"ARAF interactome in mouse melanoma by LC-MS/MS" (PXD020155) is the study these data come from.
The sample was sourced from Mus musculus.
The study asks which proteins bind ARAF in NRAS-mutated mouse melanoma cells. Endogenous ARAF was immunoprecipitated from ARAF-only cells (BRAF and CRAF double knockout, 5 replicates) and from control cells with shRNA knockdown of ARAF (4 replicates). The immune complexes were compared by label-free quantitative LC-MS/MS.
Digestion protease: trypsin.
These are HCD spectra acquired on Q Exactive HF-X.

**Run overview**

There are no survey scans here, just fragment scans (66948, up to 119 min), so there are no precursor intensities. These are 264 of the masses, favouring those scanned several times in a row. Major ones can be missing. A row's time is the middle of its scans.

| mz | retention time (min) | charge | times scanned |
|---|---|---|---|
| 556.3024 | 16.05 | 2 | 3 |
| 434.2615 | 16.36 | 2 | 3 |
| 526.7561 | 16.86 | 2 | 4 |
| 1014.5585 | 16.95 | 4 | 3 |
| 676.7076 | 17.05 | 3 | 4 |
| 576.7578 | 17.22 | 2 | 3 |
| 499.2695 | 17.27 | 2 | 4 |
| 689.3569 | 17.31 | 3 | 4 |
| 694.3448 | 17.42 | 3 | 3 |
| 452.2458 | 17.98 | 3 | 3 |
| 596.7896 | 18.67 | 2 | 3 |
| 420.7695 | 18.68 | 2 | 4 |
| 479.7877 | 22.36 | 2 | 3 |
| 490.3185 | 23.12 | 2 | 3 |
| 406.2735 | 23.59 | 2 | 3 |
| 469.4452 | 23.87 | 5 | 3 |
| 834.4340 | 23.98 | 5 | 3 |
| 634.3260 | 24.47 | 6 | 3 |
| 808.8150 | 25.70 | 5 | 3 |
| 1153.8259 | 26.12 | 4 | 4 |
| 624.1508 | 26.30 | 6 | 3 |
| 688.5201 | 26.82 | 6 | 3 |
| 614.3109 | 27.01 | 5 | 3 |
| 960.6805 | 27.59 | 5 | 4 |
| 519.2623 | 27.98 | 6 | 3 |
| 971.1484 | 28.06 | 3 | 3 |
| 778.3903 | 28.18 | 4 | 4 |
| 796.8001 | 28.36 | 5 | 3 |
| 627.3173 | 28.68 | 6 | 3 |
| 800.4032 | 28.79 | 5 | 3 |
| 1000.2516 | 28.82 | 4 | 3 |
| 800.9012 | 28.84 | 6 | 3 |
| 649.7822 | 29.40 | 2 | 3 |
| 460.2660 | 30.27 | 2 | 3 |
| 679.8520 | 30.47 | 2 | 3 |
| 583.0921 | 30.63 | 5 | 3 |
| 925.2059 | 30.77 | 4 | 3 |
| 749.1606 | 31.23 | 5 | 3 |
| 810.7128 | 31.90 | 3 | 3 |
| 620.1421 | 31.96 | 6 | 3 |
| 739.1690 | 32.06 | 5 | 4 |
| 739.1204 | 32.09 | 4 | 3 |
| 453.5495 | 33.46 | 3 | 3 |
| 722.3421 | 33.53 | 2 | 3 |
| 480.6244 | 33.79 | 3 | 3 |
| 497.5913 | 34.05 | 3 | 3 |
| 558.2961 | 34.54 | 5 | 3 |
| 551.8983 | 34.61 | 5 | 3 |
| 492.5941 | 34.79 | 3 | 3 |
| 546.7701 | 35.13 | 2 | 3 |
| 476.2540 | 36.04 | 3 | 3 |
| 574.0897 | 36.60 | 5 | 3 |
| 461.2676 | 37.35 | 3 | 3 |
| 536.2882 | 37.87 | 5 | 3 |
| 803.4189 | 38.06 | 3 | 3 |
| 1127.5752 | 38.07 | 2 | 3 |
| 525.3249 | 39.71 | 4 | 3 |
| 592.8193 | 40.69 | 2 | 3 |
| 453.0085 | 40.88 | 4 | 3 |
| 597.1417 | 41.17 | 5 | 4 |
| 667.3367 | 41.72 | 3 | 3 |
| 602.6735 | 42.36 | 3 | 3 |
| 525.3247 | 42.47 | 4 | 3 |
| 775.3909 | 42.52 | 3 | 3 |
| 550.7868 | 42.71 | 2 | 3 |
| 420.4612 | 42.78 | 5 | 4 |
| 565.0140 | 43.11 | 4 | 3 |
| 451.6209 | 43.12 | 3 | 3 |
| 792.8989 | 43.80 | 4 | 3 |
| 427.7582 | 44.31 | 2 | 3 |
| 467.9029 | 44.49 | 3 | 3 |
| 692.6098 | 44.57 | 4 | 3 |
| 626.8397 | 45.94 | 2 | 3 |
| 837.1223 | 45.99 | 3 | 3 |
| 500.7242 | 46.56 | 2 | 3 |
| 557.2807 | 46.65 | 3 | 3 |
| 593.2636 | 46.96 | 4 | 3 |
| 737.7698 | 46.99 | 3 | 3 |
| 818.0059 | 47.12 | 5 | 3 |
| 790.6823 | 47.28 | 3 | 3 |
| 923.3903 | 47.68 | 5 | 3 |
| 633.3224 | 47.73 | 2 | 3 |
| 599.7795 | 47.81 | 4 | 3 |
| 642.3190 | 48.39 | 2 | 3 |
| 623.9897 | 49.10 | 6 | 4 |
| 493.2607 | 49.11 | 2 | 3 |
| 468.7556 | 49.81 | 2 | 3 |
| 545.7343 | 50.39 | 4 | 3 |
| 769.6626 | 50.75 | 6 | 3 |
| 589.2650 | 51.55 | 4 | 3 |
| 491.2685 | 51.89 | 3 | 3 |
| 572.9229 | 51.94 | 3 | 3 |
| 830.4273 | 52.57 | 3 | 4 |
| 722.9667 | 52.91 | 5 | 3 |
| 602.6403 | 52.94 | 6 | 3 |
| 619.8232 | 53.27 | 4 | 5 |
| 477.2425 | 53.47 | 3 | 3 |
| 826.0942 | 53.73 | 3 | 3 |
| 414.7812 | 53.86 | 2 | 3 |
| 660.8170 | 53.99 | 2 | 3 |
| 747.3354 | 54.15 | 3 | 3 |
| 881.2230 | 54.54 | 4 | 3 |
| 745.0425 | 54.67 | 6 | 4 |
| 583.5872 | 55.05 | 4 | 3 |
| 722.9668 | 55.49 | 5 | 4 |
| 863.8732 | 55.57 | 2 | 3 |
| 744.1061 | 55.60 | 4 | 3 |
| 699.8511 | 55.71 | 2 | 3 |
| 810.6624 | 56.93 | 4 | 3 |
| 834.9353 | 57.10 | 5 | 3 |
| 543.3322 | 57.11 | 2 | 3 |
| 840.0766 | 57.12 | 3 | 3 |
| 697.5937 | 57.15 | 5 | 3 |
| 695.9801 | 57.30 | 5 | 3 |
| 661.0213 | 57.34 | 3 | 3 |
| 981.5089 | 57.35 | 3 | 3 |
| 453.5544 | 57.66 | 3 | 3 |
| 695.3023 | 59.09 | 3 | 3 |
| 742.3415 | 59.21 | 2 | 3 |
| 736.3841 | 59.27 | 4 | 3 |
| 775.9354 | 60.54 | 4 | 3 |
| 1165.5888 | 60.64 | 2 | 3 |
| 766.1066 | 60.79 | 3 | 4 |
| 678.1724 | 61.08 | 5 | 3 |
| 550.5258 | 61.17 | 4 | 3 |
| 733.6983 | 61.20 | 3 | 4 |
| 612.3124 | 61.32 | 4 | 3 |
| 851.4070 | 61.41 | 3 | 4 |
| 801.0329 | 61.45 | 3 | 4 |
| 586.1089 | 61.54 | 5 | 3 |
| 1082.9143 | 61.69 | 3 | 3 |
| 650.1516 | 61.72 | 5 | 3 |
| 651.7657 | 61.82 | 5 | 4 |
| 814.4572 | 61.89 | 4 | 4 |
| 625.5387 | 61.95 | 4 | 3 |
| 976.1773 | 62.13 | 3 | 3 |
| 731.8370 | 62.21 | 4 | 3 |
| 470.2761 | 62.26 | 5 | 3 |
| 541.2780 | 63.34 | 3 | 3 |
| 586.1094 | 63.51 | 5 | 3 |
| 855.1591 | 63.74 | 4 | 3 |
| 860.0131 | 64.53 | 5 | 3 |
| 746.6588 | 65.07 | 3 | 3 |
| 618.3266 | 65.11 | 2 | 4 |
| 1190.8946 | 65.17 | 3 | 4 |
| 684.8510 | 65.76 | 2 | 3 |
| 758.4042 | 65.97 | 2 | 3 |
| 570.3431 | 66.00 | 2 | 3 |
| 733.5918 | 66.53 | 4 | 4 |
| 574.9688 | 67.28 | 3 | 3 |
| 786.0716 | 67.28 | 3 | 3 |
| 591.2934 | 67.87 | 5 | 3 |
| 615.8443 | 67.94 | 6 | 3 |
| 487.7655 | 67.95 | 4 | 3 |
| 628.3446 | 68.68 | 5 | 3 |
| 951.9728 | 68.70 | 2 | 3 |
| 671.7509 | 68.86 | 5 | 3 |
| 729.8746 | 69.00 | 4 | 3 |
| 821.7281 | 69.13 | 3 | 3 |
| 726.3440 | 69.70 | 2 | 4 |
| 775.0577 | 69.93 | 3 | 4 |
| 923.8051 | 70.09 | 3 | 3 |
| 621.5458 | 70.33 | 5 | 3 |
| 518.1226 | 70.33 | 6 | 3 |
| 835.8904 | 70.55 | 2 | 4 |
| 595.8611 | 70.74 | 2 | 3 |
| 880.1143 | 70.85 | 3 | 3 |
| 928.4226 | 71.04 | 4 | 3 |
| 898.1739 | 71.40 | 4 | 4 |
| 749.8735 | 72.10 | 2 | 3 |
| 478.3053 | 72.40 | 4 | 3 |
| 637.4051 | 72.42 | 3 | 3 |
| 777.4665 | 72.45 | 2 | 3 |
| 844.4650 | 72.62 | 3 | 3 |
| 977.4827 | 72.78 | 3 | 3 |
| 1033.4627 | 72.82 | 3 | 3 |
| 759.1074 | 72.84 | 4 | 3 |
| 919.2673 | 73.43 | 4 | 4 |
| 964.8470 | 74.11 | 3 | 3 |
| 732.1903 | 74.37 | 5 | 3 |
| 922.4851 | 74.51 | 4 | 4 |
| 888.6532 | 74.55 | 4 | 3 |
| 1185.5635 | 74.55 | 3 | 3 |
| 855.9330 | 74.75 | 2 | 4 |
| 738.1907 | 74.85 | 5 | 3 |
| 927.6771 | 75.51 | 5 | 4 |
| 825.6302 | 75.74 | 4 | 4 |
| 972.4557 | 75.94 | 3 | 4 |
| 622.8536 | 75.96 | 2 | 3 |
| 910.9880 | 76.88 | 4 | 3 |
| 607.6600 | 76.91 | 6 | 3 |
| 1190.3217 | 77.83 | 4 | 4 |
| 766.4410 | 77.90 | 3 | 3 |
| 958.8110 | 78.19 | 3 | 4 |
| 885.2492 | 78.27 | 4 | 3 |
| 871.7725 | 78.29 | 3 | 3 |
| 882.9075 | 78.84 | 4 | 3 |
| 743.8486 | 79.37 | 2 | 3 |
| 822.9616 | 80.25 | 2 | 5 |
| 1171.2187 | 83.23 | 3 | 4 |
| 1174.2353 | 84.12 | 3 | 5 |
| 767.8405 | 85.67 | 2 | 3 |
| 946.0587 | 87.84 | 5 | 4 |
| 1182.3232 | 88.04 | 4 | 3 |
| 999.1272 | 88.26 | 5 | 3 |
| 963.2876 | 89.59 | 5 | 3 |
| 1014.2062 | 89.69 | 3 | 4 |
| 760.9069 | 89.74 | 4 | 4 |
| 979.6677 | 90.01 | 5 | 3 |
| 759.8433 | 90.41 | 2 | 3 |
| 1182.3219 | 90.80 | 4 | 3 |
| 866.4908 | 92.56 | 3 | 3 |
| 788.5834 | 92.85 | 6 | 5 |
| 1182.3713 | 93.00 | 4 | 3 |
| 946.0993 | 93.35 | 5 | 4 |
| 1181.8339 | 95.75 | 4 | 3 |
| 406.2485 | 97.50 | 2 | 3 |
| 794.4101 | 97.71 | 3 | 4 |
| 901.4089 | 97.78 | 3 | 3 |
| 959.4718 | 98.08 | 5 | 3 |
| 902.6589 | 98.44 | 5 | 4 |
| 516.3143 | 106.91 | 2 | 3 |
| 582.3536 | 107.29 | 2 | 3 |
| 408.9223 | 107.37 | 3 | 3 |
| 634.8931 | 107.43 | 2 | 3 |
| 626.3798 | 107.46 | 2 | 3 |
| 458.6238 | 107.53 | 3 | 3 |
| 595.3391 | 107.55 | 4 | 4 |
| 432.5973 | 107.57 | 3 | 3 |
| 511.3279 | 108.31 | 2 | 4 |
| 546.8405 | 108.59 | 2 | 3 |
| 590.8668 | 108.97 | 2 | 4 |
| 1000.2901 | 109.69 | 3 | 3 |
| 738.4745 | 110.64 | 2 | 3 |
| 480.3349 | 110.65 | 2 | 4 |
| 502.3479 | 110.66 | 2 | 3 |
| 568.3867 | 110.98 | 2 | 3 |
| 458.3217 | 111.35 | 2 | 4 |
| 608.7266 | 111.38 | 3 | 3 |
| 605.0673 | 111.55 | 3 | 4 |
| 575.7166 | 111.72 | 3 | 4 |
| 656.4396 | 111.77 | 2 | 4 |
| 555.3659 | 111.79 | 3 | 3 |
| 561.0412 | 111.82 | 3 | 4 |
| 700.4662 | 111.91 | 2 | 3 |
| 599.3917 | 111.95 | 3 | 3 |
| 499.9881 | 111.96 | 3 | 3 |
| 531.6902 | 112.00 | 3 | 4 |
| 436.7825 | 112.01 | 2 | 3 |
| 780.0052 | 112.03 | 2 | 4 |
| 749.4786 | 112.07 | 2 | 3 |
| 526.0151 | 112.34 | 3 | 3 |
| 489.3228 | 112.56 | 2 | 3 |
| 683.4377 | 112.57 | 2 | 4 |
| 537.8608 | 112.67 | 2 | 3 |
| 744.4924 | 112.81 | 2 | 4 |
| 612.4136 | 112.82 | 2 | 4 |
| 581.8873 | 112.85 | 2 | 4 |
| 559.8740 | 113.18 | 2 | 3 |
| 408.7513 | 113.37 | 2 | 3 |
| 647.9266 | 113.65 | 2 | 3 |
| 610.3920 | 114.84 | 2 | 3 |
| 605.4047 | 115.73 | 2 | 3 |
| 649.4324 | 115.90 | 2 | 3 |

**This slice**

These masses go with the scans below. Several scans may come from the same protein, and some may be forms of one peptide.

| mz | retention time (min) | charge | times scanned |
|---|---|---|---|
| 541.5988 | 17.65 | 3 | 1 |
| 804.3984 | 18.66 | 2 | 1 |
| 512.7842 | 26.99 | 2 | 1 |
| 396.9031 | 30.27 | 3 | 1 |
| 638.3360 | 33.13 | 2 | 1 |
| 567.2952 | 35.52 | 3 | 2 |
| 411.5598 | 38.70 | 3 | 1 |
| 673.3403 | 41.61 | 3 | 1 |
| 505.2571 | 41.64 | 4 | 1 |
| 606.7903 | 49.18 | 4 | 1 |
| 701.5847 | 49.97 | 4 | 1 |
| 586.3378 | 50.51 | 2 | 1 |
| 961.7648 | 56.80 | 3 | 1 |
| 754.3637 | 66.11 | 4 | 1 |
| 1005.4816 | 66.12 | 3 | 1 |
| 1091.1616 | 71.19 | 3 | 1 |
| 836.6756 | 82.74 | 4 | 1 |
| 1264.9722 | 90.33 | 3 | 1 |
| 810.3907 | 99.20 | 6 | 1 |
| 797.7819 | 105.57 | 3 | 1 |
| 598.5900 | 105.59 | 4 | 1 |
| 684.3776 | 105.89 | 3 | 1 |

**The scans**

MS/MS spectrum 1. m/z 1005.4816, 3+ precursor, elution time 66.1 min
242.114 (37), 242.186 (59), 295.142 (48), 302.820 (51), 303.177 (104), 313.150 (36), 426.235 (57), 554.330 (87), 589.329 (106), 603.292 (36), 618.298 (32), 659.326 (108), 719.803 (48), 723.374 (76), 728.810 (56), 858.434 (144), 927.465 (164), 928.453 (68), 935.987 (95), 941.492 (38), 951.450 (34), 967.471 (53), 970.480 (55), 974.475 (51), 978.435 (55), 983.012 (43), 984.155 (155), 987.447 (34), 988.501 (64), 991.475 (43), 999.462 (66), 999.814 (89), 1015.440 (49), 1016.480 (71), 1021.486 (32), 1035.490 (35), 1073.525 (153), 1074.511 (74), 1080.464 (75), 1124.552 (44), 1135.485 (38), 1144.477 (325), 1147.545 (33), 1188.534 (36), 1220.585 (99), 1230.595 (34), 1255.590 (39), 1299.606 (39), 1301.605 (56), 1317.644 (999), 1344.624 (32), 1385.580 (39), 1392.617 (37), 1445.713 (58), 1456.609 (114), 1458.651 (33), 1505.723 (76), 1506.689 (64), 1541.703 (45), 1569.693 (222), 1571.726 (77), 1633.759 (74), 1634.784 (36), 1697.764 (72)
Best match: DRQAFSM(ox)YEPGSALKPFGGTPGDELATR - fairly high
Fragment ions: int(PGS) 242.11, int(LK) 242.19, int(PGSA) 313.15, int(PGSAL) 426.24, int(PGSALK) 554.33, y5 589.33, b5 618.30, y13²⁺ 659.33, b13-H2O²⁺ 719.80, y14²⁺ 723.37, b13²⁺ 728.81, y8 858.43, y19-NH3²⁺ 927.47, y19²⁺ 935.99, p-CH4SO³⁺ 984.16, b18-NH3²⁺ 991.48, p-NH3³⁺ 999.81, b8 1015.44, y11 1073.53, b9 1144.48, b22-NH3²⁺ 1147.55, y12 1220.59, y25-NH3²⁺ 1299.61, y13 1317.64, b12 1385.58, b13-CH4SO 1392.62, b13 1456.61, a14 1541.70, b14 1569.69

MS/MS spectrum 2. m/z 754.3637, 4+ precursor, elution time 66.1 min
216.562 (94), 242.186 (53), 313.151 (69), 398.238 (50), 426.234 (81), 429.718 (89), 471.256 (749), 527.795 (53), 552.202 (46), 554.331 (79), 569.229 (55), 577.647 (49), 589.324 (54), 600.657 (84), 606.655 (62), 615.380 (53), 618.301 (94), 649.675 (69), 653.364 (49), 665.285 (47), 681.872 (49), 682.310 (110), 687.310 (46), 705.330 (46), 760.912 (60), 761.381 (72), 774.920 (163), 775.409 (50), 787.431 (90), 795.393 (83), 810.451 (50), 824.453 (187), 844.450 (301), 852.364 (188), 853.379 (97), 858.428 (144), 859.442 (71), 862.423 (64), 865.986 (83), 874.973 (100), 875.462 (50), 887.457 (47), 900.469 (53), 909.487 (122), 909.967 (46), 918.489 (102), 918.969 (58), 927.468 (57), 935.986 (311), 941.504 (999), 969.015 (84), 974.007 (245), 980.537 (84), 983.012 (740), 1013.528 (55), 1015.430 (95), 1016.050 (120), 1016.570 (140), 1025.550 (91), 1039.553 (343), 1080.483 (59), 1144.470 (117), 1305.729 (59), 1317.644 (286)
The same neutral mass as scan 1, at another charge and at about the same time. Shared peaks include scan 1's b5, b8, b9, y5, y8, y13 and y19²⁺.
Best match: DRQAFSM(ox)YEPGSALKPFGGTPGDELATR - fairly high
Fragment ions: y8²⁺ 429.72, y5 589.32, b5 618.30, b6 705.33, y7 761.38, b7 852.36, y8 858.43, y18²⁺ 887.46, y19-NH3²⁺ 927.47, y19²⁺ 935.99, b8 1015.43, b9 1144.47, y13 1317.64

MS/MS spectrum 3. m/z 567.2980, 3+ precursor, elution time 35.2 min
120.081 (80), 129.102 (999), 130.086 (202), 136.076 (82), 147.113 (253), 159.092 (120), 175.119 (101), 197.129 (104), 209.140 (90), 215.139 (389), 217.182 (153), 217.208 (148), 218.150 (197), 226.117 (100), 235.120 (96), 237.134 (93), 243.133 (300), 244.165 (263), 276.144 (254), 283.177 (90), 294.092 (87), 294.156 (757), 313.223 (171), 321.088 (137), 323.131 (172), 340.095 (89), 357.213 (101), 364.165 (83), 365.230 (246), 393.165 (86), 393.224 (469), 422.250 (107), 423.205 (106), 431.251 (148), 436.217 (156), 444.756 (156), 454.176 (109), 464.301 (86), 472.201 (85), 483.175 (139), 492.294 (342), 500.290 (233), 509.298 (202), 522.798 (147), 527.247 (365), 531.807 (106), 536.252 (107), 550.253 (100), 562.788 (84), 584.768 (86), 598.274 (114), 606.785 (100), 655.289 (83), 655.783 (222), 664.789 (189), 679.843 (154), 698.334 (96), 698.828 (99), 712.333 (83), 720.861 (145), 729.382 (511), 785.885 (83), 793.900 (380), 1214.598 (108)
Best match: LEVVRMTQQQENPK - fairly high
Fragment ions: y1-H2O 129.10, y1-NH3 130.09, y1 147.11, a2 215.14, b2 243.13, y2 244.17, y7²⁺ 436.22, y11²⁺ 679.84, y12-NH3²⁺ 720.86, y12²⁺ 729.38, y13²⁺ 793.90

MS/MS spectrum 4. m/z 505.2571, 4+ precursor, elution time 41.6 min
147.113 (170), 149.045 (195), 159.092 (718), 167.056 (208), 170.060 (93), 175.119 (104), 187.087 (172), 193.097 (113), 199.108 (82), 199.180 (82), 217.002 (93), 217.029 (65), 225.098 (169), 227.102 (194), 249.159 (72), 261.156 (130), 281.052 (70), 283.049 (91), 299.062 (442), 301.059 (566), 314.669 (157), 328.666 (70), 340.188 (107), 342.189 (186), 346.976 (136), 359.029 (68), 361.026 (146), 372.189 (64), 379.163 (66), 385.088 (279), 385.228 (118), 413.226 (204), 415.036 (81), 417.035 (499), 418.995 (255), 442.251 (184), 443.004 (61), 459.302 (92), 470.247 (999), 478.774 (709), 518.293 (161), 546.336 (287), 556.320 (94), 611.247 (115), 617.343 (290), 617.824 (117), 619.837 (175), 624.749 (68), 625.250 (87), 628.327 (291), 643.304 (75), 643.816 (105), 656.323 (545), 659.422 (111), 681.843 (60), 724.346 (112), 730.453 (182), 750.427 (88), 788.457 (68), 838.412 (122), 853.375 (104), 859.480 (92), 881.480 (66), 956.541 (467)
Best match: RGQAGWEGGYPEIVKENK - high
Fragment ions: y1 147.11, imm(W) 159.09, y3-NH3²⁺ 187.09, int(PE-CO) 199.11, int(PE) 227.10, y2 261.16, b6²⁺ 328.67, int(PEI) 340.19, b3 342.19, y3-H2O 372.19, a4 385.23, b4 413.23, a5 442.25, b5 470.25, y8²⁺ 478.77, y4 518.29, a6 628.33, b6 656.32, y12²⁺ 681.84, y6 730.45, y7 859.48, y8 956.54

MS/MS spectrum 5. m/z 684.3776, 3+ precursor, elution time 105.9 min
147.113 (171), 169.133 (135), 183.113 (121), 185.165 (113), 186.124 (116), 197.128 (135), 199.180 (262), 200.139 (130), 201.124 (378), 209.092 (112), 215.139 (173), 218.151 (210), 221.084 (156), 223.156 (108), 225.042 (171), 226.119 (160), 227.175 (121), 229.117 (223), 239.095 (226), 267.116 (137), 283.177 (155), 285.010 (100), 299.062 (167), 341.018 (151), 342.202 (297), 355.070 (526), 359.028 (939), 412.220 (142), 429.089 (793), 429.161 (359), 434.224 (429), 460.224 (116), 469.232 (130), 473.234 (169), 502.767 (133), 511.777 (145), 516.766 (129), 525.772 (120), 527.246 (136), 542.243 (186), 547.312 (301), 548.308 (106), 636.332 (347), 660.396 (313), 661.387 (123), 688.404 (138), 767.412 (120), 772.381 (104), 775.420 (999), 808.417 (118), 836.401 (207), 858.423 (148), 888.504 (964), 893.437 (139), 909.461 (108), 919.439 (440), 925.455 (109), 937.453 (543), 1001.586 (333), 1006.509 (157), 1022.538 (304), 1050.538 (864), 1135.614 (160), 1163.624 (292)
Best match: FNAREFATLIIDILSEAK - high
Fragment ions: y1 147.11, int(TL-H2O) 197.13, int(LI-CO) 199.18, y2-H2O 200.14, y2-NH3 201.12, int(TL) 215.14, y2 218.15, int(LI) 227.18, int(ID) 229.12, int(IID) 342.20, y4 434.22, b8-H2O²⁺ 460.22, b8²⁺ 469.23, b9-H2O²⁺ 516.77, b9²⁺ 525.77, y5 547.31, y6 660.40, y7 775.42, b7 836.40, y8 888.50, a8 909.46, b8-H2O 919.44, b8 937.45, y9 1001.59, a9 1022.54, b9 1050.54, b10 1163.62

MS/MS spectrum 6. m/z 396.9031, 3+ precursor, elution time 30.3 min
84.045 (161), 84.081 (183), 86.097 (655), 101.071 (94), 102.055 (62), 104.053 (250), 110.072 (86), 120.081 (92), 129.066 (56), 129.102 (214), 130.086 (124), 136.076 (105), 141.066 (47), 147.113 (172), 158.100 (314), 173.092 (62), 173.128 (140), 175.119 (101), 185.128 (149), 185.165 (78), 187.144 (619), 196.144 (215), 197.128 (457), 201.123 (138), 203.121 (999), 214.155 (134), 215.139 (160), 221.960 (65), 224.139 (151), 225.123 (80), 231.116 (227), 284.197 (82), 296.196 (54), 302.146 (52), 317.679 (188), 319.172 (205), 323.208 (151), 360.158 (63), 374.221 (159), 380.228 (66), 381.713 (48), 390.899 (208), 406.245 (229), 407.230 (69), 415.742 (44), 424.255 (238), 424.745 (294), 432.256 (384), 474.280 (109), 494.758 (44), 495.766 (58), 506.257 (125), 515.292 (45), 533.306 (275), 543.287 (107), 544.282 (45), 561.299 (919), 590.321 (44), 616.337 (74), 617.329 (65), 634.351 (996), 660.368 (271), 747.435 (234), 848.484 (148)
Best match: QLVTITTREK - high
Fragment ions: imm(E-H2O) 84.05, imm(K-NH3) 84.08, imm(L/I) 86.10, a1 101.07, imm(E) 102.06, y1-H2O 129.10, y1-NH3 130.09, y1 147.11, int(VT-CO) 173.13, int(TI-CO) 187.14, int(TI-H2O) 197.13, int(VT) 201.12, a2 214.16, int(TI) 215.14, b2-H2O 224.14, b2-NH3 225.12, y5²⁺ 317.68, b3-H2O 323.21, y6²⁺ 374.22, p-H2O³⁺ 390.90, y7-H2O²⁺ 415.74, b4-H2O 424.26, y7²⁺ 424.75, y3 432.26, y8²⁺ 474.28, y4-H2O 515.29, y4 533.31, y5-H2O 616.34, y5-NH3 617.33, y5 634.35, y6 747.44, y7 848.48
Likely co-fragmented peptide: MVEIGSR, 2+, precursor 396.21. Ions: y1 175.12, b2 231.12, y3 319.17, b3 360.16, y5 561.30, y6 660.37

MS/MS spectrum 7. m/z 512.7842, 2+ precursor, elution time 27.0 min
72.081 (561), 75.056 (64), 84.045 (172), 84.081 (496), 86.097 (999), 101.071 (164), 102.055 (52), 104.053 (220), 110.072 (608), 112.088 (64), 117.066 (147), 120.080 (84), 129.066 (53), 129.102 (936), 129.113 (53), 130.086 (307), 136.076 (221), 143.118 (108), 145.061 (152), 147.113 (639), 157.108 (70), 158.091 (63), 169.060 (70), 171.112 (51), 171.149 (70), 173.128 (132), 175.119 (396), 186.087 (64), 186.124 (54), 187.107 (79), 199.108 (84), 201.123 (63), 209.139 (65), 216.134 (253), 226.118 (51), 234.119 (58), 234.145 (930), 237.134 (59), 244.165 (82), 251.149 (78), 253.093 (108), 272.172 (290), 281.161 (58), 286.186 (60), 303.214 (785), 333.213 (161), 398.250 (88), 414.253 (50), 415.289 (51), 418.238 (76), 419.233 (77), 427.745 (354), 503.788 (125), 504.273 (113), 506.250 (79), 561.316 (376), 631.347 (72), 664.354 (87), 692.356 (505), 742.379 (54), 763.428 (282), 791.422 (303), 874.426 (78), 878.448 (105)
Best match: RQLYMVSK - high
Fragment ions: imm(V) 72.08, imm(Q-NH3) 84.05, imm(K-NH3) 84.08, imm(L/I) 86.10, imm(Q) 101.07, imm(M) 104.05, imm(R-NH3) 112.09, y1-H2O 129.10, a1 129.11, y1-NH3 130.09, imm(Y) 136.08, y1 147.11, int(VS) 187.11, y2-H2O 216.13, y2 234.15, b4²⁺ 281.16, y3 333.21, b3 398.25, p-NH3²⁺ 504.27, b4 561.32, a5 664.35, b5 692.36, a6 763.43, b6 791.42, b7 878.45

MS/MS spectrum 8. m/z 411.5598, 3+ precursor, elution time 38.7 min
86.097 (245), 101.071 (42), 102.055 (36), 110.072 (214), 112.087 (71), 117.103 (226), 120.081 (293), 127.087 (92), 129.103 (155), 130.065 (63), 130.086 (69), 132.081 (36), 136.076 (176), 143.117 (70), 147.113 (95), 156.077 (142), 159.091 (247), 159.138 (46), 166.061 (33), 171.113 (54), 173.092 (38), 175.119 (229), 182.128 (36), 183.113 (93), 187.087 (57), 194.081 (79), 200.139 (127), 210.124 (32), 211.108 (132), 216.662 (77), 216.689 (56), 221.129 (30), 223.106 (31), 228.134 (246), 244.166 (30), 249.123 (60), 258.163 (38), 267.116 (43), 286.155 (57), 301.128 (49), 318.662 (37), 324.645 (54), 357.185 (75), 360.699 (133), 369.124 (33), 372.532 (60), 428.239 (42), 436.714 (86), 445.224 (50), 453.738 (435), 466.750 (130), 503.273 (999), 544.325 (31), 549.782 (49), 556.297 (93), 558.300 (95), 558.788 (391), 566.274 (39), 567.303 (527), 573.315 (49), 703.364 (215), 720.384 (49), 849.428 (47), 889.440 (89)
Best match: VQVWFQNRR - high
Fragment ions: imm(Q) 101.07, imm(R-NH3) 112.09, imm(F) 120.08, imm(W) 159.09, y1 175.12, a2 200.14, b2-H2O 210.12, b2-NH3 211.11, b2 228.13, int(VW) 286.16, y5²⁺ 360.70, y3-NH3 428.24, y6-NH3²⁺ 445.22, y6²⁺ 453.74, y7²⁺ 503.27, y4-NH3 556.30, y8-NH3²⁺ 558.79, y8²⁺ 567.30, y5-NH3 703.36, y5 720.38, y6-NH3 889.44

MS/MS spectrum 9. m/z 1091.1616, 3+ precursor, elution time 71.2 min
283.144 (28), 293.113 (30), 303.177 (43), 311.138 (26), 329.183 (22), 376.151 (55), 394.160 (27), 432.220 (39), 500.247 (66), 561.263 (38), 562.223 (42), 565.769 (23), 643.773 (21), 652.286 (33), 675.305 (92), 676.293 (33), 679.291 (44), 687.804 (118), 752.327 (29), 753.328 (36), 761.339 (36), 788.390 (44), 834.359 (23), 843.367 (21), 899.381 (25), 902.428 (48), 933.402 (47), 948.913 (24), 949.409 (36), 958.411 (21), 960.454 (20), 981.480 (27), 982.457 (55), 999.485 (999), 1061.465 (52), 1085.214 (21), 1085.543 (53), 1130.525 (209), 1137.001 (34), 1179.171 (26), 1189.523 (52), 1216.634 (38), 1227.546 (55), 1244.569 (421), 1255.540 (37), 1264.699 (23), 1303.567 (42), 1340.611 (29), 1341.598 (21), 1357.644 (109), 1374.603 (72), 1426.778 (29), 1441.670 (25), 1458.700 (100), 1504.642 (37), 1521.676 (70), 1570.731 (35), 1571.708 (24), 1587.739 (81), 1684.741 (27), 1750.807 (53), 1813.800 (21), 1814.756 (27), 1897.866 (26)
Best match: ADNNFNKEQQNAFYETLNMPNLNEEQR - medium
Fragment ions: int(FY-CO) 283.14, int(YE) 293.11, y2 303.18, int(FY) 311.14, int(TLN) 329.18, int(YET-H2O) 376.15, int(YET) 394.16, y3 432.22, y8²⁺ 500.25, y4 561.26, b5 562.22, y9²⁺ 565.77, b11-NH3²⁺ 643.77, b11²⁺ 652.29, y5 675.31, b12-NH3²⁺ 679.29, b12²⁺ 687.80, b13-H2O²⁺ 752.33, b13²⁺ 761.34, y6 788.39, b14-NH3²⁺ 834.36, y7 902.43, b8 933.40, b16-H2O²⁺ 948.91, b16-NH3²⁺ 949.41, y8-H2O 981.48, y8-NH3 982.46, y8 999.49, b9 1061.47, y9 1130.53, b19²⁺ 1137.00, b10 1189.52, y10-NH3 1227.55, y10 1244.57, b11 1303.57, y11 1357.64, b12 1374.60, y12-NH3 1441.67, y12 1458.70, b13-NH3 1504.64, b13 1521.68, y13 1587.74, b14 1684.74, y14 1750.81, y15 1897.87

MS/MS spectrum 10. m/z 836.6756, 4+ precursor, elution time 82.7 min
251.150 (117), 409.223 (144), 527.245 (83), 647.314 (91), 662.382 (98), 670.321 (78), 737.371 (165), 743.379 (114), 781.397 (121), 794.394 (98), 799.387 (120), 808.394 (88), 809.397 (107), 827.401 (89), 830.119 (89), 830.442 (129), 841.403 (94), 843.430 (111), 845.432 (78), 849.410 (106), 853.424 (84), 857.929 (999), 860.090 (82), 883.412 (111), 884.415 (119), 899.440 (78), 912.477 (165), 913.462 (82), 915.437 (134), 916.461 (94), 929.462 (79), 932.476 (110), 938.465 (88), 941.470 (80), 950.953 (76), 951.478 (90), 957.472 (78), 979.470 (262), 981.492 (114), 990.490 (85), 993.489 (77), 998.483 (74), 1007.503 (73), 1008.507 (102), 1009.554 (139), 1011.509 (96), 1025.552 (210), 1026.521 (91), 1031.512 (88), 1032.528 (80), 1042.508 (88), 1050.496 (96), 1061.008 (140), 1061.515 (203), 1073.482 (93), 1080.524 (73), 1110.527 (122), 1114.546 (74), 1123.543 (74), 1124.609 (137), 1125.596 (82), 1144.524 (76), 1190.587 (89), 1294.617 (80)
Best match: AGQTLQAELLVVYGADPGSPDVNGRTPIDYAR - fairly high
Fragment ions: y3 409.22, y13²⁺ 737.37, b8-H2O 781.40, b8 799.39, y15²⁺ 809.40, y16-NH3²⁺ 849.41, y16²⁺ 857.93, b9 912.48, y17²⁺ 915.44, y18²⁺ 950.95, y19²⁺ 979.47, b10 1025.55, y9-NH3 1031.51, y20²⁺ 1061.01, y20²⁺ iso1 1061.52, y21²⁺ 1110.53, b11 1124.61

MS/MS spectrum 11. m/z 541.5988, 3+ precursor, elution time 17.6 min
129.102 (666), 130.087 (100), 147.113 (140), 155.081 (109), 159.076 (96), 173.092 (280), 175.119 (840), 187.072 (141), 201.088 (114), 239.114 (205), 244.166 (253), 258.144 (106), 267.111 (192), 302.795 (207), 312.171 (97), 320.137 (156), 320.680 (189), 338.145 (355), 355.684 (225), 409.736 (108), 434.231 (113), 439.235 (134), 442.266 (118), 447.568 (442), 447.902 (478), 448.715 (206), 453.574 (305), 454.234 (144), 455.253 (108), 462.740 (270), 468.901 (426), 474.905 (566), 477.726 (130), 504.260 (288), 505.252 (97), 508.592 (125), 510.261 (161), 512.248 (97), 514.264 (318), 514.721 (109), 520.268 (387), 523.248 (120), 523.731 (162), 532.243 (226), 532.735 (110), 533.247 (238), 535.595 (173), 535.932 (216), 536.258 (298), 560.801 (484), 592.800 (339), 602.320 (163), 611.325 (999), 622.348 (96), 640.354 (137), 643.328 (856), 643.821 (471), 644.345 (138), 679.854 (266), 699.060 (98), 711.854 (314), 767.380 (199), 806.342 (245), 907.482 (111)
Best match: AEHTLM(ox)GPGGSTHRR - high
Fragment ions: a2 173.09, y1 175.12, b2 201.09, b3-H2O 320.14, b3 338.15, y8²⁺ 434.23, y9-NH3²⁺ 454.23, y9²⁺ 462.74, y13³⁺ 474.91, y10-CH4SO²⁺ 504.26, p-CH4SO³⁺ 520.27, p-H2O³⁺ 535.60, p-H2O³⁺ iso1 535.93, y10²⁺ 536.26, y11-CH4SO²⁺ 560.80, y11²⁺ 592.80, y12-CH4SO²⁺ 611.33, y12²⁺ 643.33, y13-CH4SO²⁺ 679.85, y13²⁺ 711.85

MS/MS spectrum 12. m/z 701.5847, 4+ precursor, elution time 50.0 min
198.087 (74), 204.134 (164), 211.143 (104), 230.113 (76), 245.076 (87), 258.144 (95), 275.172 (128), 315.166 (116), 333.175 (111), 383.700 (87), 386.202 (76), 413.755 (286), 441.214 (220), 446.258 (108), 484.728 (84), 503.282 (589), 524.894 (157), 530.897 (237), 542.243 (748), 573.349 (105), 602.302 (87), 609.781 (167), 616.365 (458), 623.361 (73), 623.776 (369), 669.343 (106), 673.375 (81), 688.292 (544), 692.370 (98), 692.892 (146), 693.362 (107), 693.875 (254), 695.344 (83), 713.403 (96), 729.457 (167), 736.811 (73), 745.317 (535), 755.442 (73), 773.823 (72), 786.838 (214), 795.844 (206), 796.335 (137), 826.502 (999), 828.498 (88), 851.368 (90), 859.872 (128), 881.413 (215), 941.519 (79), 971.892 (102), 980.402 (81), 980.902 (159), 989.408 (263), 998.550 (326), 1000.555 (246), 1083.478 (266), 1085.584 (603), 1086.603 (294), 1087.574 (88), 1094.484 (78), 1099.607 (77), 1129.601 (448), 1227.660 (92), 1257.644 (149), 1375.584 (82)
Best match: LSRHGSGADSDYENTQSGDPLLGLEGK - high
Fragment ions: y2 204.13, int(PL) 211.14, int(TQ) 230.11, y3-H2O 315.17, y3 333.18, b8²⁺ 383.70, y8²⁺ 413.76, b9²⁺ 441.21, y4 446.26, b10²⁺ 484.73, y5 503.28, b15³⁺ 530.90, b11²⁺ 542.24, y6 616.37, b12²⁺ 623.78, b13²⁺ 688.29, y7 729.46, b14-NH3²⁺ 736.81, b14²⁺ 745.32, b15-H2O²⁺ 786.84, b15²⁺ 795.84, y8 826.50, b16-NH3²⁺ 851.37, b16²⁺ 859.87, b9 881.41, y9 941.52, b19-H2O²⁺ 980.40, b19-NH3²⁺ 980.90, b19²⁺ 989.41, y10 998.55, b11 1083.48, y11 1085.58, b21²⁺ 1094.48, b13 1375.58

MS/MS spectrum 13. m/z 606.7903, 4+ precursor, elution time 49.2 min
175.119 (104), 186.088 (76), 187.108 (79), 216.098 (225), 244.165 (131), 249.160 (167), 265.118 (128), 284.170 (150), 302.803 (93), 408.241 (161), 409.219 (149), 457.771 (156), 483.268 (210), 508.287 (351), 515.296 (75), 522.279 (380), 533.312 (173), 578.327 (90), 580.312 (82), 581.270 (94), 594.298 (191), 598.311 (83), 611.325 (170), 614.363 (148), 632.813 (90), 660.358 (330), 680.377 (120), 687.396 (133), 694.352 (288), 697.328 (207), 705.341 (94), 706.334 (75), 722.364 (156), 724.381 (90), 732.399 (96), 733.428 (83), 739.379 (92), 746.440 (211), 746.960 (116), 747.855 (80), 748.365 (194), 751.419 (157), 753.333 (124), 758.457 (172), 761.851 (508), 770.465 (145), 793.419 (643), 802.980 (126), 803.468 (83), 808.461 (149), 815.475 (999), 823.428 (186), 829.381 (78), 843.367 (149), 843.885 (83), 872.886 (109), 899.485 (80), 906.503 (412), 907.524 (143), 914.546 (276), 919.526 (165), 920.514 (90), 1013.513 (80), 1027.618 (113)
Best match: KGLSFFAFDHNEEYQQAQHK - high
Fragment ions: y2 284.17, y4 483.27, b5-H2O 515.30, b5 533.31, y5-NH3 594.30, y5 611.33, b11²⁺ 632.81, b6 680.38, b12²⁺ 697.33, y11²⁺ 706.33, y6-NH3 722.36, y6 739.38, b7 751.42, b13-NH3²⁺ 753.33, b13²⁺ 761.85, b14²⁺ 843.37, y14²⁺ 872.89, b9 1013.51
Likely co-fragmented peptide: SQIHDIVLVGGSTRIPK, 3+, precursor 607.35. Ions: b2 216.10, y2 244.17, b5 581.27, b6 694.35, y7 758.46, b7 793.42, y8 815.48, b8 906.50, y9 914.55

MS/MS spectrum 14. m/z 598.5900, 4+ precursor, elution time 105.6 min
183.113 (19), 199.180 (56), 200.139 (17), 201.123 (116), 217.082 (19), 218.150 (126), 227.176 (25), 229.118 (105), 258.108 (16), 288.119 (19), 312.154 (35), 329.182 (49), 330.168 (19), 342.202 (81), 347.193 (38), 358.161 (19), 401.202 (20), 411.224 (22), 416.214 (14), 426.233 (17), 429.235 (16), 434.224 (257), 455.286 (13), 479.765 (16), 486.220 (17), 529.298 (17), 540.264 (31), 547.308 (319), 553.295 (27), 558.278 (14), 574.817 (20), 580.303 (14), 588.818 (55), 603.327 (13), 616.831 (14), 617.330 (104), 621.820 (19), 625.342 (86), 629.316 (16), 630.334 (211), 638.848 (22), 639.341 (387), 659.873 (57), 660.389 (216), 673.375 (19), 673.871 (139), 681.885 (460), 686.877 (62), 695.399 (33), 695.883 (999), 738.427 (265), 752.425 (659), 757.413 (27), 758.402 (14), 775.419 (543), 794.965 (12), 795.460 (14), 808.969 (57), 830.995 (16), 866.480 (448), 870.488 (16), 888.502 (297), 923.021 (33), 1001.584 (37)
Compared with scan 5, the neutral mass is about 340.22 Da heavier. Recurring here: that scan's y2, y4, y5, y6, y7, y8 and y9. Shifted by that mass, divided by the ion's charge: scan 5's b8²⁺ to 639.34 (b11²⁺ here), b9²⁺ to 695.88 (b12²⁺ here).
Best match: LARFNAREFATLIIDILSEAK - high
Fragment ions: int(LI-CO) 199.18, y2-H2O 200.14, y2-NH3 201.12, int(SE) 217.08, y2 218.15, int(LI) 227.18, int(ID) 229.12, int(SEA) 288.12, y3-H2O 329.18, y3-NH3 330.17, int(IID) 342.20, y3 347.19, int(LSEA) 401.20, y4-H2O 416.21, int(DILS) 429.24, y4 434.22, int(LIID) 455.29, b8²⁺ 479.77, y5-H2O 529.30, y5 547.31, b9²⁺ 553.30, b10-NH3²⁺ 580.30, b10²⁺ 588.82, b11-H2O²⁺ 630.33, b11²⁺ 639.34, y6 660.39, b6 673.38, b12-H2O²⁺ 686.88, b12²⁺ 695.88, b13²⁺ 752.43, y7-H2O 757.41, y7 775.42, b14²⁺ 808.97, b15²⁺ 866.48, y8-H2O 870.49, y8 888.50, b16²⁺ 923.02, y9 1001.58

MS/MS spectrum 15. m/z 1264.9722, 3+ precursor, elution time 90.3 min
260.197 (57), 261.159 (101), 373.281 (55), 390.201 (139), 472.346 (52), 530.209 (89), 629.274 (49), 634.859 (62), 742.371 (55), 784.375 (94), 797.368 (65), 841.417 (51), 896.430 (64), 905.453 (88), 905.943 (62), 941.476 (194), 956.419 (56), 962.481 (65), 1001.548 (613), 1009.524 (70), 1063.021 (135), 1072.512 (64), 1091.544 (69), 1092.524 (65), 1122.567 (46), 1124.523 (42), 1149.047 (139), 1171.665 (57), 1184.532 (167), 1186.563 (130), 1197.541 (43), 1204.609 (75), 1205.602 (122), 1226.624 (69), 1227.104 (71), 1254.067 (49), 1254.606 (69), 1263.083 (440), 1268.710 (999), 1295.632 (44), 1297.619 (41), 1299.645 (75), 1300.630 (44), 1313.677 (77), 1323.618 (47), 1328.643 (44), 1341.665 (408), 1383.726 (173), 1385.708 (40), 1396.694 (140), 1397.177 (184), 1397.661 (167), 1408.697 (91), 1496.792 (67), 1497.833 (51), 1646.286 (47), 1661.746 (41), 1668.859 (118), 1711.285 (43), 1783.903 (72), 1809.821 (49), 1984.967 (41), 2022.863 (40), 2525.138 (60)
Best match: FLELSKEDELHPELESLDGDLDPGLPSTEDVILK - high
Fragment ions: y2 260.20, b2 261.16, y3 373.28, b3 390.20, y4 472.35, int(PSTED) 530.21, int(PSTEDV) 629.27, y12²⁺ 634.86, b13²⁺ 784.38, b15-H2O²⁺ 896.43, b15²⁺ 905.45, b8 962.48, y9 1001.55, b18²⁺ 1063.02, b9 1091.54, b20²⁺ 1149.05, y11 1171.67, b10 1204.61, b21²⁺ 1205.60, y23²⁺ 1226.62, b22-NH3²⁺ 1254.61, b22²⁺ 1263.08, y12 1268.71, a11 1313.68, b11 1341.67, y13 1383.73, b25²⁺ 1396.69, y14 1496.79, y16 1668.86, y17 1783.90

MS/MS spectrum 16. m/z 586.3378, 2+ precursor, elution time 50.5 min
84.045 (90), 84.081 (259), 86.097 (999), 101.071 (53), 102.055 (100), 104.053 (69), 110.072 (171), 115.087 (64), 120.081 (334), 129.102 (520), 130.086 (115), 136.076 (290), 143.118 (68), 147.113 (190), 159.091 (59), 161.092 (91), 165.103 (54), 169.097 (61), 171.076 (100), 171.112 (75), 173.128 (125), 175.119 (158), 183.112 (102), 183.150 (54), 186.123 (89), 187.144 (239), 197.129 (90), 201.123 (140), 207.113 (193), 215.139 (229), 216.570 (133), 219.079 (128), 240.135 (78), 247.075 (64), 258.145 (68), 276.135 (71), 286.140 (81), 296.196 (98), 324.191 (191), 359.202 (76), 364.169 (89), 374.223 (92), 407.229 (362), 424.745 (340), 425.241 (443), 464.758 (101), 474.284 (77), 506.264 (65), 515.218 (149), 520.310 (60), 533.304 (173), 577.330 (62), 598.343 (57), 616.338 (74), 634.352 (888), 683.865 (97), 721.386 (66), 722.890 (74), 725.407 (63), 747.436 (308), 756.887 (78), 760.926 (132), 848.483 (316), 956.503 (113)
Relative to scan 6, this peptide measures about 17.03 Da lighter. Recurring here: scan 6's y1, y4, y5, y6, y6²⁺, y7, y7²⁺ and y8²⁺.
Best match: (pyro)-QLVTITTREK - high
Fragment ions: a1 84.05, imm(K-NH3) 84.08, imm(L/I) 86.10, imm(Q) 101.07, imm(E) 102.06, y1-H2O 129.10, y1-NH3 130.09, y1 147.11, int(VT-CO) 173.13, int(VT-H2O) 183.11, int(TI-CO) 187.14, a2 197.13, int(VT) 201.12, b2-H2O 207.11, int(TI) 215.14, y2-H2O 258.15, a3 296.20, b3 324.19, int(TTR) 359.20, y6²⁺ 374.22, b4-H2O 407.23, y7²⁺ 424.75, b4 425.24, y8²⁺ 474.28, b5-H2O 520.31, y4 533.30, p-H2O²⁺ 577.33, y5-H2O 616.34, y5 634.35, y6 747.44, y7 848.48

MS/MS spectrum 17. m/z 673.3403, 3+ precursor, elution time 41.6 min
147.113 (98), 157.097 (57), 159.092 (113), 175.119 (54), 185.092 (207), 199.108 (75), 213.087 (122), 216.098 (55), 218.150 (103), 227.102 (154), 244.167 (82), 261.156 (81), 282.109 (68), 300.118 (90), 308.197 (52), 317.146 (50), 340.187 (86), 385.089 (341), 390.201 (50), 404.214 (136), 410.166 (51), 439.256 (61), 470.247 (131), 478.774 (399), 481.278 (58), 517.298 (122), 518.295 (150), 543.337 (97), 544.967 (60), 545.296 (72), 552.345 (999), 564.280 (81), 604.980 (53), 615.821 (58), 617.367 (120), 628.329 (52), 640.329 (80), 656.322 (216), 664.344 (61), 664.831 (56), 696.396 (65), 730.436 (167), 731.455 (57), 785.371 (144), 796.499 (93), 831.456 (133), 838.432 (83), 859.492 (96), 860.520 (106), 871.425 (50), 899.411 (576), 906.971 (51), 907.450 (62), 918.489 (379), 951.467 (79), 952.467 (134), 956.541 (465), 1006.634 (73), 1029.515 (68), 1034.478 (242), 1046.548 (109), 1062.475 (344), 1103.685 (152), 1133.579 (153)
The same neutral mass as scan 4, at another charge and at about the same time. Recurring here: scan 4's b5, b6, y1, y2, y4, y7, y8 and y8²⁺.
Best match: RGQAGWEGGYPEIVKENK - high
Fragment ions: y1 147.11, imm(W) 159.09, y2 261.16, int(PEI) 340.19, y3 390.20, int(PEIV) 439.26, b5 470.25, y8²⁺ 478.77, y4 518.30, y5 617.37, a6 628.33, b6 656.32, int(PEIVKE) 696.40, b7 785.37, y7 859.49, b9 899.41, y8 956.54, a10 1034.48, b10 1062.48

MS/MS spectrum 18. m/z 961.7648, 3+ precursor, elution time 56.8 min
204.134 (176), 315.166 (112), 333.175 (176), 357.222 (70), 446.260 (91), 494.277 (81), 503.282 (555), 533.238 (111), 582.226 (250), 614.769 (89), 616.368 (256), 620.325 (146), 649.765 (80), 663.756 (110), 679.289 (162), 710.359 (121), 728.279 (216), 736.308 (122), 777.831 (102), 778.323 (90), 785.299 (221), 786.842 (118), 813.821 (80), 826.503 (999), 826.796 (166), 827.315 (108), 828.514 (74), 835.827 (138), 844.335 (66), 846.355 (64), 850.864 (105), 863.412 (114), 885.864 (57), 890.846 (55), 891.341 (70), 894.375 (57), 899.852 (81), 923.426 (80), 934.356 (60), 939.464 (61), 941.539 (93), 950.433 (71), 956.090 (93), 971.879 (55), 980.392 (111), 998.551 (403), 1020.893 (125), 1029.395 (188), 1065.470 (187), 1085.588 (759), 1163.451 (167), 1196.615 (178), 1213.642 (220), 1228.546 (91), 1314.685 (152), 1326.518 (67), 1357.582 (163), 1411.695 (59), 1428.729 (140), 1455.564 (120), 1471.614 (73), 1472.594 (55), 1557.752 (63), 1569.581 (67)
Compared with scan 12, the neutral mass is about 79.96 Da heavier. Shared peaks include scan 12's y3, y4, y5, y6, y8, y9, y10 and y11. Moved by the same mass, divided by the ion's charge: that scan's b11 to 1163.45, b11²⁺ to 582.23, b12²⁺ to 663.76, b13 to 1455.56, b13²⁺ to 728.28.
Best match: LSRHGS(ph)GADSDYENTQSGDPLLGLEGK - fairly high; or LS(ph)RHGSGADSDYENTQSGDPLLGLEGK - very low
Same sequence; the site is what is uncertain.
Fragment ions (best match): y2 204.13, y3-H2O 315.17, y3 333.18, b3 357.22, y4 446.26, b4 494.28, y5 503.28, b11-H3PO4²⁺ 533.24, b11²⁺ 582.23, b12-H3PO4²⁺ 614.77, y6 616.37, b6-H3PO4 620.33, b12²⁺ 663.76, b13-H3PO4²⁺ 679.29, b13²⁺ 728.28, b14-H3PO4²⁺ 736.31, b14²⁺ 785.30, b15-H3PO4²⁺ 786.84, y8 826.50, b15-NH3²⁺ 827.32, b15²⁺ 835.83, b8 846.36, b16-H3PO4²⁺ 850.86, b9-H3PO4 863.41, b16-H2O²⁺ 890.85, b16-NH3²⁺ 891.34, b17-H3PO4²⁺ 894.38, b16²⁺ 899.85, b17-H2O²⁺ 934.36, y9 941.54, b10-H3PO4 950.43, p-NH3³⁺ 956.09, b18²⁺ 971.88, b19-H3PO4²⁺ 980.39, y10 998.55, b19-NH3²⁺ 1020.89, b19²⁺ 1029.40, b11-H3PO4 1065.47, y11 1085.59, b11 1163.45, y12-NH3 1196.62, y12 1213.64, b12-H3PO4 1228.55, y13 1314.69, b12 1326.52, b13-H3PO4 1357.58, y14-NH3 1411.70, y14 1428.73, b13 1455.56, b14-H3PO4 1471.61, y15 1557.75, b14 1569.58

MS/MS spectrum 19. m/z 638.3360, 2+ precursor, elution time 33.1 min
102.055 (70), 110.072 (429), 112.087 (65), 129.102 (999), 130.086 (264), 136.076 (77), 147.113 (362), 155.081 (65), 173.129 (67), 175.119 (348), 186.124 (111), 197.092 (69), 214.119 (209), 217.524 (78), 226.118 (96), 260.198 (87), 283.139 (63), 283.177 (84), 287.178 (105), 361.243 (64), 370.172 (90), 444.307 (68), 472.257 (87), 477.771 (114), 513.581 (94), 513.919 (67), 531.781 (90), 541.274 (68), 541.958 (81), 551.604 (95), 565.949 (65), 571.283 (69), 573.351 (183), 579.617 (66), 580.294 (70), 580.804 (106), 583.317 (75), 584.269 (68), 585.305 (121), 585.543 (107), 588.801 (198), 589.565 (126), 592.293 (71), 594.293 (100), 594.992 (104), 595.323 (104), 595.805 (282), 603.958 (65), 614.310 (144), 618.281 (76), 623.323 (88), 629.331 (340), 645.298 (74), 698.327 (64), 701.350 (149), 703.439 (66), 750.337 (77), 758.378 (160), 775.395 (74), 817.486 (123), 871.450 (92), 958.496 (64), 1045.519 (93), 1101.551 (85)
Best match: VNSSLSDELRR - high
Fragment ions: imm(E) 102.06, imm(R-NH3) 112.09, y1 175.12, a2 186.12, b2-NH3 197.09, b2 214.12, b3-H2O 283.14, b4-H2O 370.17, y3 444.31, y9²⁺ 531.78, y4 573.35, y10-NH3²⁺ 580.29, y10²⁺ 588.80, p-H2O²⁺ 629.33, y6-NH3 758.38, y8-NH3 958.50, y9-NH3 1045.52, b10 1101.55

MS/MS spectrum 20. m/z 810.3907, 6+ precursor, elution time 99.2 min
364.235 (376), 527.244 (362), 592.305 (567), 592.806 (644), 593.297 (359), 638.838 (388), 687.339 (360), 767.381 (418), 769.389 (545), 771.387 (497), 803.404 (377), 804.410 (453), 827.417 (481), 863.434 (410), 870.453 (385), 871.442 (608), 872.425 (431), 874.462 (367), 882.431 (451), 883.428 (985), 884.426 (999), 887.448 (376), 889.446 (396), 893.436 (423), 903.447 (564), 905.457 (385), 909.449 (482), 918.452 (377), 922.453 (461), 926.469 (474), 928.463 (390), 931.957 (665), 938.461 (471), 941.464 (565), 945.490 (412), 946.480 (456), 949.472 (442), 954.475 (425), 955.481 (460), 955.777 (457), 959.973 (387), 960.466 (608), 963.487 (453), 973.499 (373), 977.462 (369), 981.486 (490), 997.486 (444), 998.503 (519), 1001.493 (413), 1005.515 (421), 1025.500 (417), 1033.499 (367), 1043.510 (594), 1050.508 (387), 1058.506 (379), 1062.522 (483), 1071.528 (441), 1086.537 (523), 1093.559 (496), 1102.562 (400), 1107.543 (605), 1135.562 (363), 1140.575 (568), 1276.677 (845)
Best match: no reliable match

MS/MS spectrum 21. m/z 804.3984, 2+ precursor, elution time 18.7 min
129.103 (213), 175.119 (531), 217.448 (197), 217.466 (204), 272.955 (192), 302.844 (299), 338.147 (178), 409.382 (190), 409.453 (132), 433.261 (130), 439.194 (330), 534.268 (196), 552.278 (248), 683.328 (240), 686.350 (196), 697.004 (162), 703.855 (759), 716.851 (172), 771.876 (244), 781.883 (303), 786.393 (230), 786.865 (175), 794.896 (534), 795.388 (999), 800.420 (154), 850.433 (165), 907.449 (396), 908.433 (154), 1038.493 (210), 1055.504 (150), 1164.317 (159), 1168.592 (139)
Best match: AEHTLMGPGGSTHRR via the M+1 peak - fairly high
Fragment ions: y1 175.12, b3 338.15, b4 439.19, b5-H2O 534.27, b5 552.28, b6 683.33, y13²⁺ 703.86, b14²⁺ 716.85, p-H2O²⁺ 794.90, p-NH3²⁺ 795.39, y8-NH3 850.43, y9-NH3 907.45, y10-NH3 1038.49, y10 1055.50, y11 1168.59

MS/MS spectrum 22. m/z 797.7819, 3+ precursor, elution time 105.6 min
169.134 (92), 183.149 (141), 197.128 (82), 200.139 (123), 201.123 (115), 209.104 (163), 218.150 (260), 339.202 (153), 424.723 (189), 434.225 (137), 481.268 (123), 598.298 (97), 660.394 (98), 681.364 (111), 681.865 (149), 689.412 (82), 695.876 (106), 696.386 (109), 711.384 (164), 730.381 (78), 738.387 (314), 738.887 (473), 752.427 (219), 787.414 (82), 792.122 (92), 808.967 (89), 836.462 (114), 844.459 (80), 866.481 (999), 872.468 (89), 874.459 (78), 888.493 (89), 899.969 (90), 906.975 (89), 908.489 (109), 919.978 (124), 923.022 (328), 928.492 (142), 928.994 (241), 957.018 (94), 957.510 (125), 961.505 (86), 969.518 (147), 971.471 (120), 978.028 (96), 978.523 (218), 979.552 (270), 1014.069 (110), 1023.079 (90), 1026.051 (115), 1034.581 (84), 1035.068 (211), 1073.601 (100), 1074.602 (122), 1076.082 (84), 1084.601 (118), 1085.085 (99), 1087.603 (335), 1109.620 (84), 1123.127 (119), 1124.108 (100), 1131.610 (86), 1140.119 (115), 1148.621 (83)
Same neutral mass as scan 14, in a different charge state and at about the same time. Recurring here: scan 14's b13²⁺, b14²⁺, b15²⁺, b16²⁺, y2, y4, y6 and y8.
Best match: LARFNAREFATLIIDILSEAK - high
Fragment ions: y2-H2O 200.14, y2-NH3 201.12, y4-NH3²⁺ 209.10, y2 218.15, y4 434.23, y6 660.39, b12²⁺ 695.88, b13²⁺ 752.43, b14²⁺ 808.97, b15²⁺ 866.48, y8 888.49, b16²⁺ 923.02, b17²⁺ 979.55, b18-H2O²⁺ 1014.07, b18²⁺ 1023.08, y18²⁺ 1026.05, b19²⁺ 1087.60, b20²⁺ 1123.13

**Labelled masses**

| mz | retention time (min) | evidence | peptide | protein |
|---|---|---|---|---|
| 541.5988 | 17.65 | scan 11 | AEHTLM(ox)GPGGSTHRR | Git1 |
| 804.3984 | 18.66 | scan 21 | AEHTLMGPGGSTHRR via the M+1 peak | Git1 |
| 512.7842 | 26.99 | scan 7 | RQLYMVSK | Nsun2 |
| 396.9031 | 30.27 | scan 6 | QLVTITTREK | Git1 |
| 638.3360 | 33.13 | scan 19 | VNSSLSDELRR | Git1 |
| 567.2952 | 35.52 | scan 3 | LEVVRMTQQQENPK | Flii |
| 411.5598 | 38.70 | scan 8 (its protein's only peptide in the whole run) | VQVWFQNRR | Prrx1 (or a close relative) (rests on one peptide) |
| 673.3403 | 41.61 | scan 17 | RGQAGWEGGYPEIVKENK | Nsun2 |
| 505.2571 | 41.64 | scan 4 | RGQAGWEGGYPEIVKENK | Nsun2 |
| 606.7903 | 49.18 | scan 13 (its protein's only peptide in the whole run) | KGLSFFAFDHNEEYQQAQHK | Tcf25 (rests on one peptide) |
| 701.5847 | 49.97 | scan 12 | LSRHGSGADSDYENTQSGDPLLGLEGK | Git1 |
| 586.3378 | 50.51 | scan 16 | (pyro)-QLVTITTREK | Git1 |
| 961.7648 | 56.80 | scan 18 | LSRHGS(ph)GADSDYENTQSGDPLLGLEGK (site uncertain) | Git1 |
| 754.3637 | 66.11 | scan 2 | DRQAFSM(ox)YEPGSALKPFGGTPGDELATR | Git1 |
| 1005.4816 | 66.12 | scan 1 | DRQAFSM(ox)YEPGSALKPFGGTPGDELATR | Git1 |
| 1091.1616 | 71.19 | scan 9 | ADNNFNKEQQNAFYETLNMPNLNEEQR (uncertain) | - |
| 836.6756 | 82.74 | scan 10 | AGQTLQAELLVVYGADPGSPDVNGRTPIDYAR | Git1 |
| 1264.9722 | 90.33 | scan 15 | FLELSKEDELHPELESLDGDLDPGLPSTEDVILK | Git1 |
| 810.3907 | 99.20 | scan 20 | unknown | - |
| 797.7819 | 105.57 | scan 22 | LARFNAREFATLIIDILSEAK | Git1 |
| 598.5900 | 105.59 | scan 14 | LARFNAREFATLIIDILSEAK | Git1 |
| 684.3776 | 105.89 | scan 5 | FNAREFATLIIDILSEAK | Git1 |

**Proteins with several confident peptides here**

- Scans 1, 2, 5, 6, 10, 11, 12, 14, 15, 16, 18, 19, 21 and 22: 9 peptides of ARF GTPase-activating protein GIT1 (Git1, Q68FF6). These scans cover residues 177-208, 341-361, 455-465, 497-539, 596-622, 624-657 and 759-768 of its 770 residues.
- Scans 4, 7 and 17: 2 peptides of RNA cytosine C(5)-methyltransferase NSUN2 (Nsun2, Q1HFZ0). These scans cover residues 29-46 and 557-564 of its 757 residues.